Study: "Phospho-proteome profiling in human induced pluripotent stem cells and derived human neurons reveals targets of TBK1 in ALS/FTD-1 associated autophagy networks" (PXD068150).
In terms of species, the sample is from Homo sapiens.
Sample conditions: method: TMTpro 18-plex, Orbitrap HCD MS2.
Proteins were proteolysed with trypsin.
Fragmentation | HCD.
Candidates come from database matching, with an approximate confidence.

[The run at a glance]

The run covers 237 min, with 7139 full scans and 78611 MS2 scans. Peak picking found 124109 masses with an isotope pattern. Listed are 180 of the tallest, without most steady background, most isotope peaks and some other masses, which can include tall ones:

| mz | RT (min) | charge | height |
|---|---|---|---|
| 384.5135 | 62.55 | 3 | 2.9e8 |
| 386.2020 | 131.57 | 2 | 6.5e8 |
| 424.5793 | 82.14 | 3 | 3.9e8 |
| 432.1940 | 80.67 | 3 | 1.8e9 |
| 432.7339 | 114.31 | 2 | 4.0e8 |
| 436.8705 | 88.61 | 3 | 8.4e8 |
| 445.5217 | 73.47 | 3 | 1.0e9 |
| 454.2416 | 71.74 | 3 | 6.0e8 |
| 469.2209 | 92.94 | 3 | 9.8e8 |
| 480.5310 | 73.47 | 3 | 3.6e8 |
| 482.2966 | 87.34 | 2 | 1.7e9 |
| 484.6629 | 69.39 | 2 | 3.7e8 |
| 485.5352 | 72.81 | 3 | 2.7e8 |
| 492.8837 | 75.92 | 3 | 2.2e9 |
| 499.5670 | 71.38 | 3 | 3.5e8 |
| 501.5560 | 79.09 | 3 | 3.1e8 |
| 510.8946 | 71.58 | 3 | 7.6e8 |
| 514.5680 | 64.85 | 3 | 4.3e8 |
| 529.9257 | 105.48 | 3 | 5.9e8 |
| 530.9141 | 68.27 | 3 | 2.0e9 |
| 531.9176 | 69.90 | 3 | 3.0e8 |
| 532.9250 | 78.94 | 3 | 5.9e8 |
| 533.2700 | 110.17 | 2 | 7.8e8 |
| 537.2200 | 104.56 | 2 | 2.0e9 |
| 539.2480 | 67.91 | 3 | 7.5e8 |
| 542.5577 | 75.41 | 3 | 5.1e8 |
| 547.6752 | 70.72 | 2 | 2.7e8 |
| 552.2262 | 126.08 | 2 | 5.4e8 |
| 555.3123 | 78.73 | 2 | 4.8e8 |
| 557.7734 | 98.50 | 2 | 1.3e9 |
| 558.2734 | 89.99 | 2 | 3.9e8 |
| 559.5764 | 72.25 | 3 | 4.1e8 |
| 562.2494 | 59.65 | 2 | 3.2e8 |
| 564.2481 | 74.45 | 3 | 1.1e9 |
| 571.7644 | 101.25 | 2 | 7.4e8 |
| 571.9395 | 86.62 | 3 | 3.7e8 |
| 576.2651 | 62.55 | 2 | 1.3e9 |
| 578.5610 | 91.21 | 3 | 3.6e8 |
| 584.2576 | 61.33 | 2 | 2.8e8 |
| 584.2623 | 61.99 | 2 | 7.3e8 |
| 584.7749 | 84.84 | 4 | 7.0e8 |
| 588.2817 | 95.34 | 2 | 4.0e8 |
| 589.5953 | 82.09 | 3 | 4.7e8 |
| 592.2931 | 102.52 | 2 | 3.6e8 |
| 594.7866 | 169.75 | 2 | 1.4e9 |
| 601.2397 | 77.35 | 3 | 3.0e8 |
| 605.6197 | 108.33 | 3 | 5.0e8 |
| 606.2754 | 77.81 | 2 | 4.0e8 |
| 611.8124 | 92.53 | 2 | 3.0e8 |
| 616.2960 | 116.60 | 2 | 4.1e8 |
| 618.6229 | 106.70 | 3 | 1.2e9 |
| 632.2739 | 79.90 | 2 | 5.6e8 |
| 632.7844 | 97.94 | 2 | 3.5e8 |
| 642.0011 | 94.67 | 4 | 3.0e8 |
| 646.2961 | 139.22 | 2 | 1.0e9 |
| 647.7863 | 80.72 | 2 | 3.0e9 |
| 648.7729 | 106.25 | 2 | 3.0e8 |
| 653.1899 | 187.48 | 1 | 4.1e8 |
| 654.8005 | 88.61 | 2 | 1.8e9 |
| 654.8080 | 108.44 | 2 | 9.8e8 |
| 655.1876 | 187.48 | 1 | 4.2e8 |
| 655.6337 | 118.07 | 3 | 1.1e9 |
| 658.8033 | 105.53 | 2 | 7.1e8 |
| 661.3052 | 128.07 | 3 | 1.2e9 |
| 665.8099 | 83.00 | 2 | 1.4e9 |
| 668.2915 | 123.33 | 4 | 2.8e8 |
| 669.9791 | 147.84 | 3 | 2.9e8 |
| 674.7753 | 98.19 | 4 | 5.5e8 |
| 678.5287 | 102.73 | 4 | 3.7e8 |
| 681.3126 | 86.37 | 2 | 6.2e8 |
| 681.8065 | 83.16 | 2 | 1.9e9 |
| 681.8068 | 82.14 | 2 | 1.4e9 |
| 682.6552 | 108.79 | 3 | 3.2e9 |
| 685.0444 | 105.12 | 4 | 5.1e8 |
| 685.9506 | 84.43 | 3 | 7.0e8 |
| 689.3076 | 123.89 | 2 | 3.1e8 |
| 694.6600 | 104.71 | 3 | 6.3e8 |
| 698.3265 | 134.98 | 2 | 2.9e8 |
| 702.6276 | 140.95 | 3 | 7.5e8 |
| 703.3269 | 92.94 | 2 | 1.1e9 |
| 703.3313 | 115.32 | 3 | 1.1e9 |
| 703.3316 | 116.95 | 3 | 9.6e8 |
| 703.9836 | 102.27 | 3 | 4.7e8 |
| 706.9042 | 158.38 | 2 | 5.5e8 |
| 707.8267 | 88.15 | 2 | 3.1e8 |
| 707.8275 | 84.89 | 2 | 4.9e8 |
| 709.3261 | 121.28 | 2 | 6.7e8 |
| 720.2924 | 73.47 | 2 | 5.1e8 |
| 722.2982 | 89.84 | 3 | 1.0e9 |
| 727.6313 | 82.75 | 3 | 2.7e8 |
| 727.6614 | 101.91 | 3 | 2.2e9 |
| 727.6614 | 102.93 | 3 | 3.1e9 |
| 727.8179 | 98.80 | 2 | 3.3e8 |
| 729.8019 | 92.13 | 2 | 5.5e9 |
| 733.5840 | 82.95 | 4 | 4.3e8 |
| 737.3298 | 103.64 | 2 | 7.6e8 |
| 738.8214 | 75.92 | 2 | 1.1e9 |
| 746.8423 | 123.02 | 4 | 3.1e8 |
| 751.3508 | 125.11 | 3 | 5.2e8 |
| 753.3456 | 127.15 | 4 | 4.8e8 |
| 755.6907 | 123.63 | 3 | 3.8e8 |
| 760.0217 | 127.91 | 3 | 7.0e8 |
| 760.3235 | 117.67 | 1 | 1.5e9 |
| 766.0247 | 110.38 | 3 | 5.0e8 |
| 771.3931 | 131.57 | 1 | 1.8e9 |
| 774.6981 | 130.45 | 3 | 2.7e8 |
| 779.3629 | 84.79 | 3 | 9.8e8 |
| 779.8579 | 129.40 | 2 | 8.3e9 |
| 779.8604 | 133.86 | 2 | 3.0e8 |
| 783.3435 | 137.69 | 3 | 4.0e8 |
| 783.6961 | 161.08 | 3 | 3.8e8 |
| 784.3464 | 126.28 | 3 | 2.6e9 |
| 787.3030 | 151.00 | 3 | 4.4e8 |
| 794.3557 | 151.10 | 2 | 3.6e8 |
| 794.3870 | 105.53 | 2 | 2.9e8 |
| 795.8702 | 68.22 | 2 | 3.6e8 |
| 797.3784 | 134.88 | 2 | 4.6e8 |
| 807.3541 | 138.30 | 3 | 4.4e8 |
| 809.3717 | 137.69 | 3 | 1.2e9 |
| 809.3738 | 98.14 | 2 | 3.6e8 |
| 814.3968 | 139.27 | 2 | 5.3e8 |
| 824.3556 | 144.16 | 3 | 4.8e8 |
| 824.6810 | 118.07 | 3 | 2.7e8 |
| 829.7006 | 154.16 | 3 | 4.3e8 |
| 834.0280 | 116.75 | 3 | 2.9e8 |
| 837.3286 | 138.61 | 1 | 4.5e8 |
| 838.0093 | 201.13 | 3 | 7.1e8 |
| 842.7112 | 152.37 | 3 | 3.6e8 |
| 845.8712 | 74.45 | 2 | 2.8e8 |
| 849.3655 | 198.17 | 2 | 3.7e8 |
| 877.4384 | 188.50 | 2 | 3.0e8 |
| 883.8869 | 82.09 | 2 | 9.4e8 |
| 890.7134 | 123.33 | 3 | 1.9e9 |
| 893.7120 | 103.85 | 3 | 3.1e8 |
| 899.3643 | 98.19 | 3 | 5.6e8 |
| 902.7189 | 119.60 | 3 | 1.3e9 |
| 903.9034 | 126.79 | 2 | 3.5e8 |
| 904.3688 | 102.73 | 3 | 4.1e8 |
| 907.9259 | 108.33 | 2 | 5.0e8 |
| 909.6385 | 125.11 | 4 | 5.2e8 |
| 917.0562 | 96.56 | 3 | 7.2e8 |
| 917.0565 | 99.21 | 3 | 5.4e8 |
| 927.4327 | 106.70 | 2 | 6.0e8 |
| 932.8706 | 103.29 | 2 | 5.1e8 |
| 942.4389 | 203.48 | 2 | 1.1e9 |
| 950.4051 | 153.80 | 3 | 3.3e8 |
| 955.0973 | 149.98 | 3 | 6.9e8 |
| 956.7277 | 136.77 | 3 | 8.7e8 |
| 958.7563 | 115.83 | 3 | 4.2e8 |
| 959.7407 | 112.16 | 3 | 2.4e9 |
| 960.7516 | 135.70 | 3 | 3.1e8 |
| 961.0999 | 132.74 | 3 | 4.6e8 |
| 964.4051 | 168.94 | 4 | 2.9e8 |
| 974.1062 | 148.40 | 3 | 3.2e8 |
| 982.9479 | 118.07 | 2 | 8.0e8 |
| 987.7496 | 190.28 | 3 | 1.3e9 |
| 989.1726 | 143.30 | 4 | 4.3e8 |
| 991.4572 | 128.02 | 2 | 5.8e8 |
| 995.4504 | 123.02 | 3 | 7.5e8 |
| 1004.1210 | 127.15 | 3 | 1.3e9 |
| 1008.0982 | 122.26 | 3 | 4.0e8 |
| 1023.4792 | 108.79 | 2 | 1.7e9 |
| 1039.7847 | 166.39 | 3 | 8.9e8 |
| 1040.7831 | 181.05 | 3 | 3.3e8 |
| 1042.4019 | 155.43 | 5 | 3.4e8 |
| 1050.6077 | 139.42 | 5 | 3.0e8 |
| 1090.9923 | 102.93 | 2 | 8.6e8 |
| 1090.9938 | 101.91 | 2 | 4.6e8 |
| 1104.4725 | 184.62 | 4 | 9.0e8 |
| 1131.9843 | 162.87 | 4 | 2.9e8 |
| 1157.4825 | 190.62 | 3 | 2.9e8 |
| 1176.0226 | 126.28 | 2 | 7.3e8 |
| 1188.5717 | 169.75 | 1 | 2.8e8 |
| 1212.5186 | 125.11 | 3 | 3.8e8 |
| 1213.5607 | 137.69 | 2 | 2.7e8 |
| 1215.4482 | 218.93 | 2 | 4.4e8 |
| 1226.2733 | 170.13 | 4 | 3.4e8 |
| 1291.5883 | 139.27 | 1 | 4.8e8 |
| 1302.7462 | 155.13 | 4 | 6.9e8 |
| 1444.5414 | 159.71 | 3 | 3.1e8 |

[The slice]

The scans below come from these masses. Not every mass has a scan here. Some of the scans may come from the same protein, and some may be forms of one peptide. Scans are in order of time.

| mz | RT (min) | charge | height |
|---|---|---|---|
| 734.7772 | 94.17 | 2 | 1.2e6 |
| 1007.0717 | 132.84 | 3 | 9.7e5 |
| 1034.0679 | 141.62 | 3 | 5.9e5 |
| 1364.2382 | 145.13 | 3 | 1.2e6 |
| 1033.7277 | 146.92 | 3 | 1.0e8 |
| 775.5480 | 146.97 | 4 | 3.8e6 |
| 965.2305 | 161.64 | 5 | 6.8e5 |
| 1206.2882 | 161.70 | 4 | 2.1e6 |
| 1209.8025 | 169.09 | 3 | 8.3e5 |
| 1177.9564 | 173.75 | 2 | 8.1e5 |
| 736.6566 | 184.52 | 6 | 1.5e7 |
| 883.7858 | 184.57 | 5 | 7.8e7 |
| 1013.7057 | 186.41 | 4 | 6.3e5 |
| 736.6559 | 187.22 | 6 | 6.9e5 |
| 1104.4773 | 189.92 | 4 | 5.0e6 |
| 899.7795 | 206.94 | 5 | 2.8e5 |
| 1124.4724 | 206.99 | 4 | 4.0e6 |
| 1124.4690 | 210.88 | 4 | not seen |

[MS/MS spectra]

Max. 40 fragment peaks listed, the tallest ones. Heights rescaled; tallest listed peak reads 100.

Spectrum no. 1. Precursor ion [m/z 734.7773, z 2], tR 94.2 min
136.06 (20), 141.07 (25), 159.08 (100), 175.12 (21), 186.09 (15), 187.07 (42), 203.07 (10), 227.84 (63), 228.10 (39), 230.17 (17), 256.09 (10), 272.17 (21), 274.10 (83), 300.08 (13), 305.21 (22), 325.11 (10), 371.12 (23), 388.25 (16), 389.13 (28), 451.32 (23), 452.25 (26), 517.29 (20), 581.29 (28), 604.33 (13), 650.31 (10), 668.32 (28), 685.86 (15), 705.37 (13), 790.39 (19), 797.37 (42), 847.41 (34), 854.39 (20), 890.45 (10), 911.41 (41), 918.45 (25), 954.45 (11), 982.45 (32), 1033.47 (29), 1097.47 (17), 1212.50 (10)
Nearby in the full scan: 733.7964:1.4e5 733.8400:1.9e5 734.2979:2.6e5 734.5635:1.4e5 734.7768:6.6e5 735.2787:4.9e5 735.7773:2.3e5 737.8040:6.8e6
Peptide call: (tmtpro)-M(ox)ESEGGADDS(ph)A
ID confidence: near certain, 99%
Peak assignments:
136.06 20 n/a
141.07 25 n/a
159.08 100 y(2)-H3PO4
175.12 21 n/a
186.09 15 int GGA
187.07 42 int EG
203.07 10 n/a
227.84 63 n/a
228.10 39 n/a
230.17 17 n/a
256.09 10 n/a
272.17 21 n/a
274.10 83 y(3)-H3PO4
300.08 13 n/a
305.21 22 tag ion
325.11 10 n/a
371.12 23 n/a
388.25 16 n/a
389.13 28 y(4)-H3PO4
451.32 23 n/a
452.25 26 b(1)
517.29 20 b(2)-CH4SO
581.29 28 b(2)
604.33 13 b(3)-CH4SO
650.31 10 b(3)-H2O
668.32 28 b(3)
685.86 15 n/a
705.37 13 n/a
790.39 19 b(5)-CH4SO
797.37 42 b(4)
847.41 34 b(6)-CH4SO
854.39 20 b(5)
890.45 10 n/a
911.41 41 b(6)
918.45 25 b(7)-CH4SO
954.45 11 a(7)
982.45 32 b(7)
1033.47 29 b(8)-CH4SO
1097.47 17 b(8)
1212.50 10 b(9)

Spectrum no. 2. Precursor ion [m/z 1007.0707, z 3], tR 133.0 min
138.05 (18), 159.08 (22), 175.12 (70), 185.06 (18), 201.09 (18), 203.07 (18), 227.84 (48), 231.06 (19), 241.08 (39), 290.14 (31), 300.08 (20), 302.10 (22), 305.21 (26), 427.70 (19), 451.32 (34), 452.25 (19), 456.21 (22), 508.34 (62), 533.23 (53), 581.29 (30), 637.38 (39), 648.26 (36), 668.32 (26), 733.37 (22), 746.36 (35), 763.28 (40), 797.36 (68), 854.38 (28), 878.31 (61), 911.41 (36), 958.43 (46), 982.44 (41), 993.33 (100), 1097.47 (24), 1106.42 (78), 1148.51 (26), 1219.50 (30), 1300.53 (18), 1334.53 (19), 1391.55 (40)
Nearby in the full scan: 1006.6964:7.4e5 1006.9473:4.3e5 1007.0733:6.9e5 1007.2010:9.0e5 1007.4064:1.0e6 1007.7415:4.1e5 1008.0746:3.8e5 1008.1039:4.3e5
Compared with scan 1, the neutral mass is about 1550.65 Da heavier. Recurring here: that scan's b(1), b(2), b(3), b(4), b(5), b(6), b(7) and b(8).
Peptide call: (tmtpro)-M(ox)ESEGGADDSAEEGDLLDDDDNEDR
ID confidence: near certain, 99%
Peak assignments:
138.05 18 n/a
159.08 22 int SA
175.12 70 y(1)
185.06 18 int DS-H2O
201.09 18 int AE
203.07 18 int DS
227.84 48 n/a
231.06 19 int DD
241.08 39 n/a
290.14 31 y(2)
300.08 20 n/a
302.10 22 int ADD
305.21 26 tag ion
427.70 19 n/a
451.32 34 n/a
452.25 19 b(1)
456.21 22 n/a
508.34 62 n/a
533.23 53 y(4)
581.29 30 b(2)
637.38 39 n/a
648.26 36 y(5)
668.32 26 b(3)
733.37 22 b(4)-CH4SO
746.36 35 n/a
763.28 40 y(6)
797.36 68 b(4)
854.38 28 b(5)
878.31 61 y(7)
911.41 36 b(6)
958.43 46 n/a
982.44 41 b(7)
993.33 100 y(8)
1097.47 24 b(8)
1106.42 78 y(9)
1148.51 26 n/a
1219.50 30 y(10)
1300.53 18 n/a
1334.53 19 y(11)
1391.55 40 y(12)

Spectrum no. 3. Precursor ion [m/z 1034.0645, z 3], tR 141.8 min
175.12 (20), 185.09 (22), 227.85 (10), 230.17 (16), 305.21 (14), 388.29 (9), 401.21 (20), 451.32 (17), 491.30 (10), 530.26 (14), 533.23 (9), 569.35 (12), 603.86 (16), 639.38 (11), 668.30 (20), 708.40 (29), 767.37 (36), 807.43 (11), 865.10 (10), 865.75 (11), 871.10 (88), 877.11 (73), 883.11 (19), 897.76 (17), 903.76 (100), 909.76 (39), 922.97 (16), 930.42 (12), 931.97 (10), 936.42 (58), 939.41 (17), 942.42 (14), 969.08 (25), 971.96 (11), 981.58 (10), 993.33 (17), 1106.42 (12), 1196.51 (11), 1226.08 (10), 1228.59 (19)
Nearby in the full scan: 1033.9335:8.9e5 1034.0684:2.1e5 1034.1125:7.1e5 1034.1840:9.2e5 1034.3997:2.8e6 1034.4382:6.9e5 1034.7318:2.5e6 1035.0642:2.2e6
Peptide call: (tmtpro)-M(ox)ES(ph)EGGADDSAEEGDLLDDDDNEDR isolated at M+1
ID confidence: toss-up, 45%
Other contenders: (tmtpro)-M(ox)ESEGGADDS(ph)AEEGDLLDDDDNEDR isolated at M+1 (long shot, 15%)
These differ only in where the modification sits.
Peak assignments (first sequence):
175.12 20 y(1)
185.09 22 n/a
227.85 10 n/a
230.17 16 n/a
305.21 14 tag ion
388.29 9 n/a
401.21 20 n/a
451.32 17 n/a
491.30 10 n/a
530.26 14 n/a
533.23 9 y(4)
569.35 12 n/a
603.86 16 n/a
639.38 11 n/a
668.30 20 n/a
708.40 29 n/a
767.37 36 n/a
807.43 11 n/a
865.10 10 n/a
865.75 11 n/a
871.10 88 n/a
877.11 73 n/a
883.11 19 n/a
897.76 17 n/a
903.76 100 n/a
909.76 39 n/a
922.97 16 n/a
930.42 12 n/a
931.97 10 n/a
936.42 58 n/a
939.41 17 n/a
942.42 14 n/a
969.08 25 n/a
971.96 11 n/a
981.58 10 n/a
993.33 17 y(8)
1106.42 12 y(9)
1196.51 11 n/a
1226.08 10 n/a
1228.59 19 n/a

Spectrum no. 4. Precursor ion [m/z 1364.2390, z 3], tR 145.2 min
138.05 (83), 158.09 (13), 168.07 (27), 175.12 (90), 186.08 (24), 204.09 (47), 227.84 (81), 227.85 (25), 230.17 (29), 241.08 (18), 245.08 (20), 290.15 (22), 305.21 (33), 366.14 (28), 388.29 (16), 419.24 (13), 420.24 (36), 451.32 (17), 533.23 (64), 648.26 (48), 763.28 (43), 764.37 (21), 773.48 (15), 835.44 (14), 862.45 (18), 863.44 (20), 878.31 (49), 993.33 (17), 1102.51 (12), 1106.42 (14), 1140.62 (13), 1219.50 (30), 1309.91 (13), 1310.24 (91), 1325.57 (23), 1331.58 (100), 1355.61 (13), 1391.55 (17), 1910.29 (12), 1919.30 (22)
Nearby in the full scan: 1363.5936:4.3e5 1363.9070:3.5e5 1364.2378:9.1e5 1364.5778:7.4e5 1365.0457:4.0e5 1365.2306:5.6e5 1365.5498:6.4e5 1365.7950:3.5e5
Peptide call: (tmtpro)-DETNVK(tmtpro)M(ox)ES(ph)EGGADDSAEEGDLLDDDDNEDR isolated at M+1
ID confidence: toss-up, 55%
Other contenders: (tmtpro)-DETNVK(tmtpro)M(ox)ESEGGADDS(ph)AEEGDLLDDDDNEDR isolated at M+1 (long shot, 35%)
These differ only in where the modification sits.
Peak assignments (first sequence):
138.05 83 n/a
158.09 13 y(1)-NH3
168.07 27 n/a
175.12 90 y(1)
186.08 24 n/a
204.09 47 n/a
227.84 81 n/a
227.85 25 n/a
230.17 29 n/a
241.08 18 n/a
245.08 20 n/a
290.15 22 y(2)
305.21 33 tag ion
366.14 28 n/a
388.29 16 n/a
419.24 13 n/a
420.24 36 b(1)
451.32 17 n/a
533.23 64 y(4)
648.26 48 y(5)
763.28 43 y(6)
764.37 21 b(4)
773.48 15 n/a
835.44 14 a(5)
862.45 18 n/a
863.44 20 b(5)
878.31 49 y(7)
993.33 17 y(8)
1102.51 12 n/a
1106.42 14 y(9)
1140.62 13 n/a
1219.50 30 y(10)
1309.91 13 n/a
1310.24 91 n/a
1325.57 23 n/a
1331.58 100 n/a
1355.61 13 n/a
1391.55 17 y(12)
1910.29 12 n/a
1919.30 22 n/a

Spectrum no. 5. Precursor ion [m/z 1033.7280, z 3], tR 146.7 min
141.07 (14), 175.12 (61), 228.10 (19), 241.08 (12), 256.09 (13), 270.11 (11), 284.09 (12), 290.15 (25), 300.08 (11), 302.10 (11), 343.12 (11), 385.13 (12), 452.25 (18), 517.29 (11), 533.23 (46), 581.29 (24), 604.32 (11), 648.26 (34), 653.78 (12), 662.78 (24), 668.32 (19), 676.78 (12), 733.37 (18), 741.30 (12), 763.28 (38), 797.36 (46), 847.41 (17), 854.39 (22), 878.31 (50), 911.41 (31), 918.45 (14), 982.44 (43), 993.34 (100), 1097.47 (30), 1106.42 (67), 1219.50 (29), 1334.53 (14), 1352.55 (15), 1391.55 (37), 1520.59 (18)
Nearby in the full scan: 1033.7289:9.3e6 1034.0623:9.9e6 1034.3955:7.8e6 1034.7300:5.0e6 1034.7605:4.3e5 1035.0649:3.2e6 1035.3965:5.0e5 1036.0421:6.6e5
Compared with scan 2, the neutral mass is about 79.97 Da heavier. The peaks in common include scan 2's y(5), y(6), y(7), y(8), y(9), y(10), y(11) and y(12).
Peptide call: (tmtpro)-M(ox)ESEGGADDS(ph)AEEGDLLDDDDNEDR
ID confidence: near certain, 99%
Peak assignments:
141.07 14 n/a
175.12 61 y(1)
228.10 19 n/a
241.08 12 n/a
256.09 13 n/a
270.11 11 n/a
284.09 12 n/a
290.15 25 y(2)
300.08 11 n/a
302.10 11 int ADD
343.12 11 n/a
385.13 12 n/a
452.25 18 b(1)
517.29 11 b(2)-CH4SO
533.23 46 y(4)
581.29 24 b(2)
604.32 11 b(3)-CH4SO
648.26 34 y(5)
653.78 12 n/a
662.78 24 n/a
668.32 19 b(3)
676.78 12 n/a
733.37 18 b(4)-CH4SO
741.30 12 n/a
763.28 38 y(6)
797.36 46 b(4)
847.41 17 b(6)-CH4SO
854.39 22 b(5)
878.31 50 y(7)
911.41 31 b(6)
918.45 14 b(7)-CH4SO
982.44 43 b(7)
993.34 100 y(8)
1097.47 30 b(8)
1106.42 67 y(9)
1219.50 29 y(10)
1334.53 14 y(11)
1352.55 15 b(11)-H3PO4
1391.55 37 y(12)
1520.59 18 y(13)

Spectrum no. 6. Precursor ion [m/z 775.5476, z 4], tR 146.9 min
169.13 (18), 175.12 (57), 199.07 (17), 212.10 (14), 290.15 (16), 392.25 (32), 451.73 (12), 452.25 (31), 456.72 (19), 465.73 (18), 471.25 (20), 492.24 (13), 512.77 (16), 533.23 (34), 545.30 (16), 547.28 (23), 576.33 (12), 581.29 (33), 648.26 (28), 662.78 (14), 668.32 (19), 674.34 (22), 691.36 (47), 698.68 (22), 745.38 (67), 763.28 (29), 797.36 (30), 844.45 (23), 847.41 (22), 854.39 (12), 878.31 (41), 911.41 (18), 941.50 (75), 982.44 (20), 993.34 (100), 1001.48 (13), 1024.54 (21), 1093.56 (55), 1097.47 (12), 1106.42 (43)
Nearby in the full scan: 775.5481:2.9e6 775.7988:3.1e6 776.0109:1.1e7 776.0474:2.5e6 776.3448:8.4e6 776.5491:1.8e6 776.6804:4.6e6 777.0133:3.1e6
The same neutral mass as scan 5, in a different charge state and at about the same time. Shared peaks include scan 5's y(1), y(2), y(4), y(5), y(6), y(7), y(8) and y(9).
Peptide call: (tmtpro)-M(ox)ESEGGADDS(ph)AEEGDLLDDDDNEDR
ID confidence: near certain, 99%
Peak assignments:
169.13 18 n/a
175.12 57 y(1)
199.07 17 n/a
212.10 14 n/a
290.15 16 y(2)
392.25 32 n/a
451.73 12 n/a
452.25 31 b(1)
456.72 19 n/a
465.73 18 n/a
471.25 20 n/a
492.24 13 n/a
512.77 16 n/a
533.23 34 y(4)
545.30 16 n/a
547.28 23 n/a
576.33 12 n/a
581.29 33 b(2)
648.26 28 y(5)
662.78 14 n/a
668.32 19 b(3)
674.34 22 n/a
691.36 47 n/a
698.68 22 n/a
745.38 67 n/a
763.28 29 y(6)
797.36 30 b(4)
844.45 23 n/a
847.41 22 b(6)-CH4SO
854.39 12 b(5)
878.31 41 y(7)
911.41 18 b(6)
941.50 75 n/a
982.44 20 b(7)
993.34 100 y(8)
1001.48 13 n/a
1024.54 21 n/a
1093.56 55 n/a
1097.47 12 b(8)
1106.42 43 y(9)

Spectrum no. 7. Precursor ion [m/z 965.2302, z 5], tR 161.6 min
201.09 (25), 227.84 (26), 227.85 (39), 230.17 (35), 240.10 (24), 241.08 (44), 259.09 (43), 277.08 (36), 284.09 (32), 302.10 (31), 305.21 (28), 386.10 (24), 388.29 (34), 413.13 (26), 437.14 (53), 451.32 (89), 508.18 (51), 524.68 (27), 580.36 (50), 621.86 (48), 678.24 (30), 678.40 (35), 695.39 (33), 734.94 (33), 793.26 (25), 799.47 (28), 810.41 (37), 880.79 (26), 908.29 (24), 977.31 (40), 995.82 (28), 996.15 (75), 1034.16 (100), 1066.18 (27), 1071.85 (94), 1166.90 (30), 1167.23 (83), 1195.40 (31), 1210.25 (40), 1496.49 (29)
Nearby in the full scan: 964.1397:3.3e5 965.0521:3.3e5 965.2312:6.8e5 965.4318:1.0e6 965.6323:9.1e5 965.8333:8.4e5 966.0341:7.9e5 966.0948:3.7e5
Peptide call: M(ox)ESEGGADDSAEEGDLLDDDDNEDRGDDQLELIK(tmtpro)DDEK(tmtpro)
ID confidence: near certain, 99%
Peak assignments:
201.09 25 int AE
227.84 26 n/a
227.85 39 n/a
230.17 35 n/a
240.10 24 n/a
241.08 44 int EE-H2O
259.09 43 int EE
277.08 36 b(2)
284.09 32 n/a
302.10 31 int ADD
305.21 28 tag ion
386.10 24 n/a
388.29 34 n/a
413.13 26 n/a
437.14 53 n/a
451.32 89 y(1)
508.18 51 n/a
524.68 27 n/a
580.36 50 y(2)
621.86 48 y(5)²⁺
678.24 30 b(7)
678.40 35 y(6)²⁺
695.39 33 y(3)
734.94 33 y(7)²⁺
793.26 25 b(8)
799.47 28 y(8)²⁺
810.41 37 y(4)
880.79 26 y(17)³⁺
908.29 24 b(9)
977.31 40 b(10)-H2O
995.82 28 y(20)³⁺
996.15 75 y(20)³⁺ iso1
1034.16 100 y(21)³⁺
1066.18 27 n/a
1071.85 94 y(22)³⁺
1166.90 30 y(25)³⁺
1167.23 83 y(25)³⁺ iso1
1195.40 31 b(12)
1210.25 40 n/a
1496.49 29 b(15)

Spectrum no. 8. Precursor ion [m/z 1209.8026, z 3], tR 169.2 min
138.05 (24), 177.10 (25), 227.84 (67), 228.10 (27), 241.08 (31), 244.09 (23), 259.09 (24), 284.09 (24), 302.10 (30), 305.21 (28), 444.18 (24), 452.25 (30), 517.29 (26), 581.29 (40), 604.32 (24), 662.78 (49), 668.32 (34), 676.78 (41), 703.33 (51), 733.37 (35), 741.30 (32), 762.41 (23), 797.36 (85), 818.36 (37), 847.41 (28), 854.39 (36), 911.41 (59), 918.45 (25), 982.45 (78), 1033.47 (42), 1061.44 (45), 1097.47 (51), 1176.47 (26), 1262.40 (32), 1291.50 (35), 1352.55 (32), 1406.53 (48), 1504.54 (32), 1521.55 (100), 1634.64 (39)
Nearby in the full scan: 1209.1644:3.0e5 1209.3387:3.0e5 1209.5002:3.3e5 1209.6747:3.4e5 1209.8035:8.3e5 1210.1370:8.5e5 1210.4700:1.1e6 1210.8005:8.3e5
Relative to scan 5, the neutral mass is about 528.22 Da heavier. Recurring here: that scan's b(1), b(2), b(3), b(4), b(5), b(6), b(7) and b(8). Moved by the same mass: that scan's y(1) to 703.33 (y(6) here), y(2) to 818.36 (y(7) here), y(4) to 1061.44 (y(9) here), y(5) to 1176.47 (y(10) here), y(6) to 1291.50 (y(11) here).
Peptide call: (tmtpro)-M(ox)ESEGGADDS(ph)AEEGDLLDDDDNEDRGDDQL
ID confidence: near certain, 99%
Peak assignments:
138.05 24 n/a
177.10 25 n/a
227.84 67 n/a
228.10 27 n/a
241.08 31 int EE-H2O
244.09 23 int NE
259.09 24 int EE
284.09 24 n/a
302.10 30 int ADD
305.21 28 tag ion
444.18 24 int DRGD
452.25 30 b(1)
517.29 26 b(2)-CH4SO
581.29 40 b(2)
604.32 24 b(3)-CH4SO
662.78 49 n/a
668.32 34 b(3)
676.78 41 n/a
703.33 51 y(6)
733.37 35 b(4)-CH4SO
741.30 32 n/a
762.41 23 n/a
797.36 85 b(4)
818.36 37 y(7)
847.41 28 b(6)-CH4SO
854.39 36 b(5)
911.41 59 b(6)
918.45 25 b(7)-CH4SO
982.45 78 b(7)
1033.47 42 b(8)-CH4SO
1061.44 45 y(9)
1097.47 51 b(8)
1176.47 26 y(10)
1262.40 32 n/a
1291.50 35 y(11)
1352.55 32 b(11)-H3PO4
1406.53 48 y(12)
1504.54 32 y(13)-NH3
1521.55 100 y(13)
1634.64 39 y(14)

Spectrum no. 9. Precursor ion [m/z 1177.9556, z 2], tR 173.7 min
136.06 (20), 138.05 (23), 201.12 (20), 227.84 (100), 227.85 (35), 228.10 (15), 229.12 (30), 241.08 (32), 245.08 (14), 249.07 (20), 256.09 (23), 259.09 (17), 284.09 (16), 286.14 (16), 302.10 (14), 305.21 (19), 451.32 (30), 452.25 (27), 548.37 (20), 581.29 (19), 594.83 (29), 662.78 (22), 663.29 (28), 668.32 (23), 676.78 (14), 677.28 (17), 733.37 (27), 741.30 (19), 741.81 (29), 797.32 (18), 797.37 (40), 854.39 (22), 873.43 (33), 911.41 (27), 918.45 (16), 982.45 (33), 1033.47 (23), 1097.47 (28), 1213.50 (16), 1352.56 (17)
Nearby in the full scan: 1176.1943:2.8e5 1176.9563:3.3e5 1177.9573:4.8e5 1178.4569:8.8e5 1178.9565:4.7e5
Against scan 6, the neutral mass is about 744.26 Da lighter. Shared peaks include scan 6's b(1), b(2), b(3), b(4), b(5), b(6), b(7) and b(8). Shifted by that mass: that scan's y(8) to 249.07 (y(2) here).
Peptide call: (tmtpro)-M(ox)ESEGGADDS(ph)AEEGDLLDD
ID confidence: near certain, 99%
Peak assignments:
136.06 20 n/a
138.05 23 n/a
201.12 20 n/a
227.84 100 n/a
227.85 35 n/a
228.10 15 n/a
229.12 30 n/a
241.08 32 n/a
245.08 14 n/a
249.07 20 y(2)
256.09 23 n/a
259.09 17 n/a
284.09 16 n/a
286.14 16 int GDL
302.10 14 int ADD
305.21 19 tag ion
451.32 30 n/a
452.25 27 b(1)
548.37 20 n/a
581.29 19 b(2)
594.83 29 n/a
662.78 22 n/a
663.29 28 n/a
668.32 23 b(3)
676.78 14 n/a
677.28 17 n/a
733.37 27 b(4)-CH4SO
741.30 19 n/a
741.81 29 n/a
797.32 18 n/a
797.37 40 b(4)
854.39 22 b(5)
873.43 33 n/a
911.41 27 b(6)
918.45 16 b(7)-CH4SO
982.45 33 b(7)
1033.47 23 b(8)-CH4SO
1097.47 28 b(8)
1213.50 16 n/a
1352.56 17 b(11)-H3PO4

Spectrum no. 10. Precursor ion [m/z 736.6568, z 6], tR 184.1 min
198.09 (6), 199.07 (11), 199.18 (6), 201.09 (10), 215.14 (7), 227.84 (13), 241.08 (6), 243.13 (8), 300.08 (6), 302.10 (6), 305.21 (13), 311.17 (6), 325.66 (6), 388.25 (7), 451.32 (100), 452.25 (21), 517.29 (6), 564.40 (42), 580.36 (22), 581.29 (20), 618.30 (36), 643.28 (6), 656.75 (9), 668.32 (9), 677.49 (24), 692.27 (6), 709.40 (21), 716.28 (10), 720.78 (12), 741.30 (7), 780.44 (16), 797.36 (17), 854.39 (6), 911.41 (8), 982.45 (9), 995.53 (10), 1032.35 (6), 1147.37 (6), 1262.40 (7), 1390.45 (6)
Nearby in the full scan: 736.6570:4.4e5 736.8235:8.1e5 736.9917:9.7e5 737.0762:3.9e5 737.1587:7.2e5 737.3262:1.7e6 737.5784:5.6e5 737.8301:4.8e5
Compared with scan 8, this peptide measures about 787.51 Da heavier. Shared peaks include scan 8's b(1), b(2), b(3), b(4), b(5), b(6) and b(7).
Peptide call: (tmtpro)-M(ox)ESEGGADDS(ph)AEEGDLLDDDDNEDRGDDQLELIK(tmtpro)
ID confidence: very likely, 90%
Peak assignments:
198.09 6 n/a
199.07 11 n/a
199.18 6 n/a
201.09 10 int AE
215.14 7 int LE-CO
227.84 13 n/a
241.08 6 n/a
243.13 8 int LE
300.08 6 n/a
302.10 6 int ADD
305.21 13 tag ion
311.17 6 n/a
325.66 6 n/a
388.25 7 n/a
451.32 100 y(1)
452.25 21 b(1)
517.29 6 b(2)-CH4SO
564.40 42 y(2)
580.36 22 n/a
581.29 20 b(2)
618.30 36 n/a
643.28 6 n/a
656.75 9 n/a
668.32 9 b(3)
677.49 24 y(3)
692.27 6 n/a
709.40 21 n/a
716.28 10 n/a
720.78 12 n/a
741.30 7 n/a
780.44 16 n/a
797.36 17 b(4)
854.39 6 b(5)
911.41 8 b(6)
982.45 9 b(7)
995.53 10 n/a
1032.35 6 n/a
1147.37 6 n/a
1262.40 7 n/a
1390.45 6 n/a

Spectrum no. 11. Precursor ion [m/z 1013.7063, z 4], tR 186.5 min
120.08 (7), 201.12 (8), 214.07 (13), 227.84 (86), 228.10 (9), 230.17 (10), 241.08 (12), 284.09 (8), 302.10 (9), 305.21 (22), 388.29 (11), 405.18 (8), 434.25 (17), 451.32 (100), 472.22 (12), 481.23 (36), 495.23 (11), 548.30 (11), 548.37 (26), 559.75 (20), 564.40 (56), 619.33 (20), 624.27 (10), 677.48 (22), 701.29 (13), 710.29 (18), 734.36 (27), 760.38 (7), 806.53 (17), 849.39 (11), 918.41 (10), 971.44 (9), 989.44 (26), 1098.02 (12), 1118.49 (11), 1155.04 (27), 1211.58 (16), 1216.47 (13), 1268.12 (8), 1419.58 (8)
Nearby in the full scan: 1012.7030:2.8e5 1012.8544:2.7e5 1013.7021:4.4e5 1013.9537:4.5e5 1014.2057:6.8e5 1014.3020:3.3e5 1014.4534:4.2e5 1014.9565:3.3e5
Relative to scan 10, the neutral mass is about 363.10 Da lighter. Recurring here: that scan's y(1), y(2) and y(3). Moved by the same mass: scan 10's b(4) to 434.25 (b(1) here), b(6) to 548.30 (b(3) here), b(7) to 619.33 (b(4) here).
Peptide call: (tmtpro)-EGGADDS(ph)AEEGDLLDDDDNEDRGDDQLELIK(tmtpro)
ID confidence: near certain, 99%
Peak assignments:
120.08 7 n/a
201.12 8 n/a
214.07 13 n/a
227.84 86 n/a
228.10 9 n/a
230.17 10 n/a
241.08 12 n/a
284.09 8 n/a
302.10 9 int ADD
305.21 22 tag ion
388.29 11 n/a
405.18 8 n/a
434.25 17 b(1)
451.32 100 y(1)
472.22 12 n/a
481.23 36 n/a
495.23 11 n/a
548.30 11 b(3)
548.37 26 n/a
559.75 20 n/a
564.40 56 y(2)
619.33 20 b(4)
624.27 10 n/a
677.48 22 y(3)
701.29 13 n/a
710.29 18 n/a
734.36 27 b(5)
760.38 7 n/a
806.53 17 y(4)
849.39 11 b(6)
918.41 10 b(7)-H3PO4
971.44 9 n/a
989.44 26 b(8)-H3PO4
1098.02 12 n/a
1118.49 11 b(9)-H3PO4
1155.04 27 y(17)²⁺
1211.58 16 y(18)²⁺
1216.47 13 b(9)
1268.12 8 y(19)²⁺
1419.58 8 b(12)-H3PO4

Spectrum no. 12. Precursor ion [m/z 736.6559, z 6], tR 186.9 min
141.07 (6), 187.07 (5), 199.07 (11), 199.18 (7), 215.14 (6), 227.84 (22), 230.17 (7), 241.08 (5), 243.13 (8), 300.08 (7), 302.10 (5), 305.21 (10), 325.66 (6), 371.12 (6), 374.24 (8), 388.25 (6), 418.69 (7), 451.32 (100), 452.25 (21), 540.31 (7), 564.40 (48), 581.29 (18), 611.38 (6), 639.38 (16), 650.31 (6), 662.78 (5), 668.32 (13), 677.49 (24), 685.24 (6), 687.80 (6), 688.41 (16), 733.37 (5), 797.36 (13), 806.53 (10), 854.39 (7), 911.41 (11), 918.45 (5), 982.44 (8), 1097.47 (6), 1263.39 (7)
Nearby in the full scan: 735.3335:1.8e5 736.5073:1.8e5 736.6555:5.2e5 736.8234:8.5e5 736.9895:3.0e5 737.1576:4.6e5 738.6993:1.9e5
The same precursor as scan 10, but 3 min later. Shared peaks include that scan's b(3), b(4), b(5), b(6), b(7), y(1), y(2) and y(3).
Peptide call: (tmtpro)-M(ox)ESEGGADDS(ph)AEEGDLLDDDDNEDRGDDQLELIK(tmtpro)
ID confidence: very likely, 90%
Peak assignments:
141.07 6 n/a
187.07 5 int EG
199.07 11 n/a
199.18 7 n/a
215.14 6 int LE-CO
227.84 22 n/a
230.17 7 n/a
241.08 5 n/a
243.13 8 int LE
300.08 7 n/a
302.10 5 int ADD
305.21 10 tag ion
325.66 6 n/a
371.12 6 n/a
374.24 8 n/a
388.25 6 n/a
418.69 7 n/a
451.32 100 y(1)
452.25 21 b(1)
540.31 7 n/a
564.40 48 y(2)
581.29 18 b(2)
611.38 6 n/a
639.38 16 n/a
650.31 6 b(3)-H2O
662.78 5 n/a
668.32 13 b(3)
677.49 24 y(3)
685.24 6 n/a
687.80 6 n/a
688.41 16 n/a
733.37 5 b(4)-CH4SO
797.36 13 b(4)
806.53 10 y(4)
854.39 7 b(5)
911.41 11 b(6)
918.45 5 b(7)-CH4SO
982.44 8 b(7)
1097.47 6 b(8)
1263.39 7 n/a

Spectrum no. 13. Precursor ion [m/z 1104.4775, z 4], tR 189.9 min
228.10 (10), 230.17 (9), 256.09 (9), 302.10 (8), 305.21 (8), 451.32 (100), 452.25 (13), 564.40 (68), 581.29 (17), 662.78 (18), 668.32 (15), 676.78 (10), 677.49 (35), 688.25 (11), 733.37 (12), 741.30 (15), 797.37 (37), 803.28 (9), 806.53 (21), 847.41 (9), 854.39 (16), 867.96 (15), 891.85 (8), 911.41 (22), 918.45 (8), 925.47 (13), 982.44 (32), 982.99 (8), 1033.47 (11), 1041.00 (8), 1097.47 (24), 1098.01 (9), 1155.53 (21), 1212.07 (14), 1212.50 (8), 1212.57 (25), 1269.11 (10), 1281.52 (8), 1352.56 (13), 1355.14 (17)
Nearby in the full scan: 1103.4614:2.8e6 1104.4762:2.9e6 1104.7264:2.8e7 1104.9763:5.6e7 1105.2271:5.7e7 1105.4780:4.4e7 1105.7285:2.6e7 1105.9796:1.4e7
Same neutral mass as scan 12, at another charge, but 3 min later. Recurring here: scan 12's b(5), b(6), b(7), b(8), y(1), y(2), y(3) and y(4).
Peptide call: (tmtpro)-M(ox)ESEGGADDS(ph)AEEGDLLDDDDNEDRGDDQLELIK(tmtpro)
ID confidence: very likely, 90%
Peak assignments:
228.10 10 n/a
230.17 9 n/a
256.09 9 n/a
302.10 8 int ADD
305.21 8 tag ion
451.32 100 y(1)
452.25 13 b(1)
564.40 68 y(2)
581.29 17 b(2)
662.78 18 n/a
668.32 15 b(3)
676.78 10 n/a
677.49 35 y(3)
688.25 11 n/a
733.37 12 b(4)-CH4SO
741.30 15 n/a
797.37 37 b(4)
803.28 9 n/a
806.53 21 y(4)
847.41 9 b(6)-CH4SO
854.39 16 b(5)
867.96 15 y(12)²⁺
891.85 8 n/a
911.41 22 b(6)
918.45 8 b(7)-CH4SO
925.47 13 n/a
982.44 32 b(7)
982.99 8 n/a
1033.47 11 b(8)-CH4SO
1041.00 8 n/a
1097.47 24 b(8)
1098.01 9 n/a
1155.53 21 n/a
1212.07 14 n/a
1212.50 8 b(9)
1212.57 25 n/a
1269.11 10 n/a
1281.52 8 b(10)-H3PO4
1352.56 13 b(11)-H3PO4
1355.14 17 n/a

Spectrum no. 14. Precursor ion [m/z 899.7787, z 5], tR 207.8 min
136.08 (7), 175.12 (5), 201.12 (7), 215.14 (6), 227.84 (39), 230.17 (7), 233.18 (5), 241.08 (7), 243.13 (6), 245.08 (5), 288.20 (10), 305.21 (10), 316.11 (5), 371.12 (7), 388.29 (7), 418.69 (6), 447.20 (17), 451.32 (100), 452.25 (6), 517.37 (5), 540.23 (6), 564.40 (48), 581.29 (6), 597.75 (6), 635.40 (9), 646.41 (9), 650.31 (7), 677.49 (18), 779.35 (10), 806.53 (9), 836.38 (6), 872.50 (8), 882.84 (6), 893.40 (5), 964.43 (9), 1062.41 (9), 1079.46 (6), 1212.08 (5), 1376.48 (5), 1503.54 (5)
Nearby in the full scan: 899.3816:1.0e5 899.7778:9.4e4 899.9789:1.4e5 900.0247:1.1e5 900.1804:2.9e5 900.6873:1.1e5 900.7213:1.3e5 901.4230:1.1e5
Against scan 10, the neutral mass is about 79.96 Da heavier. Shared peaks include that scan's b(1), b(2), y(1), y(2) and y(3). Shifted by that mass: that scan's b(7) to 1062.41.
Peptide call: (tmtpro)-M(ox)ES(ph)EGGADDS(ph)AEEGDLLDDDDNEDRGDDQLELIK(tmtpro)
ID confidence: very likely, 90%
Peak assignments:
136.08 7 n/a
175.12 5 n/a
201.12 7 n/a
215.14 6 int LE-CO
227.84 39 n/a
230.17 7 n/a
233.18 5 n/a
241.08 7 n/a
243.13 6 int LE
245.08 5 int ED
288.20 10 n/a
305.21 10 tag ion
316.11 5 int EEG
371.12 7 n/a
388.29 7 n/a
418.69 6 n/a
447.20 17 n/a
451.32 100 y(1)
452.25 6 b(1)
517.37 5 n/a
540.23 6 n/a
564.40 48 y(2)
581.29 6 b(2)
597.75 6 n/a
635.40 9 n/a
646.41 9 n/a
650.31 7 b(3)-H3PO4
677.49 18 y(3)
779.35 10 b(4)-H3PO4
806.53 9 y(4)
836.38 6 b(5)-H3PO4
872.50 8 n/a
882.84 6 n/a
893.40 5 b(6)-H3PO4
964.43 9 b(7)-H3PO4
1062.41 9 b(7)
1079.46 6 b(8)-H3PO4
1212.08 5 n/a
1376.48 5 n/a
1503.54 5 n/a

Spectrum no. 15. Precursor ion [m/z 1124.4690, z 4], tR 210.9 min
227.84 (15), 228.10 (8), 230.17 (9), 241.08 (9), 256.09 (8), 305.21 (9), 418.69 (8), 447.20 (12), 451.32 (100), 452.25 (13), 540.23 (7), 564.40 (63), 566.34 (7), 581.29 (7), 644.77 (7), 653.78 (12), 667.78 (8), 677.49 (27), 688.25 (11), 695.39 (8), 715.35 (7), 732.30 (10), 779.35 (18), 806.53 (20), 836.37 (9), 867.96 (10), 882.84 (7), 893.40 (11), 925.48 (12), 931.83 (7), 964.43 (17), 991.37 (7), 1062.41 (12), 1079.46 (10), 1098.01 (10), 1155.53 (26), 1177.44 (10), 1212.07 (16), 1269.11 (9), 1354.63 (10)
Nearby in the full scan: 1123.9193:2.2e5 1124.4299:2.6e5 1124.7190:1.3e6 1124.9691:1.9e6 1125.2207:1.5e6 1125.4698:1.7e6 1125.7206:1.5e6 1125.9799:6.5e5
The same neutral mass as scan 14, at another charge, but 3 min later. Shared peaks include that scan's b(1), b(2), b(7), y(1), y(2), y(3) and y(4).
Peptide call: (tmtpro)-M(ox)ES(ph)EGGADDS(ph)AEEGDLLDDDDNEDRGDDQLELIK(tmtpro)
ID confidence: very likely, 90%
Peak assignments:
227.84 15 n/a
228.10 8 n/a
230.17 9 n/a
241.08 9 n/a
256.09 8 n/a
305.21 9 tag ion
418.69 8 n/a
447.20 12 n/a
451.32 100 y(1)
452.25 13 b(1)
540.23 7 n/a
564.40 63 y(2)
566.34 7 n/a
581.29 7 b(2)
644.77 7 n/a
653.78 12 n/a
667.78 8 n/a
677.49 27 y(3)
688.25 11 n/a
695.39 8 n/a
715.35 7 n/a
732.30 10 n/a
779.35 18 b(4)-H3PO4
806.53 20 y(4)
836.37 9 b(5)-H3PO4
867.96 10 y(12)²⁺
882.84 7 n/a
893.40 11 b(6)-H3PO4
925.48 12 n/a
931.83 7 n/a
964.43 17 b(7)-H3PO4
991.37 7 b(6)
1062.41 12 b(7)
1079.46 10 b(8)-H3PO4
1098.01 10 n/a
1155.53 26 n/a
1177.44 10 b(8)
1212.07 16 n/a
1269.11 9 n/a
1354.63 10 n/a

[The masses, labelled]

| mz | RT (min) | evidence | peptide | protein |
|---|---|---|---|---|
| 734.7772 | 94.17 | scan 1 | (tmtpro)-M(ox)ESEGGADDS(ph)A | HNRNPC |
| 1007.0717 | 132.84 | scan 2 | (tmtpro)-M(ox)ESEGGADDSAEEGDLLDDDDNEDR | HNRNPC |
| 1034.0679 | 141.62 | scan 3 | (tmtpro)-M(ox)ES(ph)EGGADDSAEEGDLLDDDDNEDR isolated at M+1 (only a guess) | HNRNPC, if the peptide is right |
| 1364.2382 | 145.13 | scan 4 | (tmtpro)-DETNVK(tmtpro)M(ox)ES(ph)EGGADDSAEEGDLLDDDDNEDR isolated at M+1 (site uncertain) | HNRNPC |
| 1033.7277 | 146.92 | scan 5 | (tmtpro)-M(ox)ESEGGADDS(ph)AEEGDLLDDDDNEDR | HNRNPC |
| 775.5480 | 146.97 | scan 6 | (tmtpro)-M(ox)ESEGGADDS(ph)AEEGDLLDDDDNEDR | HNRNPC |
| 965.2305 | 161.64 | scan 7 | M(ox)ESEGGADDSAEEGDLLDDDDNEDRGDDQLELIK(tmtpro)DDEK(tmtpro) | HNRNPC |
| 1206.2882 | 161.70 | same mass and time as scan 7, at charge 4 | M(ox)ESEGGADDSAEEGDLLDDDDNEDRGDDQLELIK(tmtpro)DDEK(tmtpro) | HNRNPC |
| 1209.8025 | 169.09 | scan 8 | (tmtpro)-M(ox)ESEGGADDS(ph)AEEGDLLDDDDNEDRGDDQL | HNRNPC |
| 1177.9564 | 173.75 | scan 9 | (tmtpro)-M(ox)ESEGGADDS(ph)AEEGDLLDD | HNRNPC |
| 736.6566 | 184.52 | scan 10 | (tmtpro)-M(ox)ESEGGADDS(ph)AEEGDLLDDDDNEDRGDDQLELIK(tmtpro) | HNRNPC |
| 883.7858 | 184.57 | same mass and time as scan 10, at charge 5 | (tmtpro)-M(ox)ESEGGADDS(ph)AEEGDLLDDDDNEDRGDDQLELIK(tmtpro) | HNRNPC |
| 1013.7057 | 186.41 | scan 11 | (tmtpro)-EGGADDS(ph)AEEGDLLDDDDNEDRGDDQLELIK(tmtpro) | HNRNPC |
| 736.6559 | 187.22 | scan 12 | (tmtpro)-M(ox)ESEGGADDS(ph)AEEGDLLDDDDNEDRGDDQLELIK(tmtpro) | HNRNPC |
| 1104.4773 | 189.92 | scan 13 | (tmtpro)-M(ox)ESEGGADDS(ph)AEEGDLLDDDDNEDRGDDQLELIK(tmtpro) | HNRNPC |
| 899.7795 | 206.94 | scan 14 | (tmtpro)-M(ox)ES(ph)EGGADDS(ph)AEEGDLLDDDDNEDRGDDQLELIK(tmtpro) | HNRNPC |
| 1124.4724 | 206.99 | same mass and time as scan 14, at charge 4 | (tmtpro)-M(ox)ES(ph)EGGADDS(ph)AEEGDLLDDDDNEDRGDDQLELIK(tmtpro) | HNRNPC |
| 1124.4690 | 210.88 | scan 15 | (tmtpro)-M(ox)ES(ph)EGGADDS(ph)AEEGDLLDDDDNEDRGDDQLELIK(tmtpro) | HNRNPC |

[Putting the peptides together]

- Scans 1, 2, 4, 5, 6, 7, 8, 9, 10, 11, 12, 13, 14 and 15: 8 peptides of Heterogeneous nuclear ribonucleoproteins C1/C2 (HNRNPC, P07910). These scans cover residues 245-288 of its 306 residues. Scan 3 may belong here too.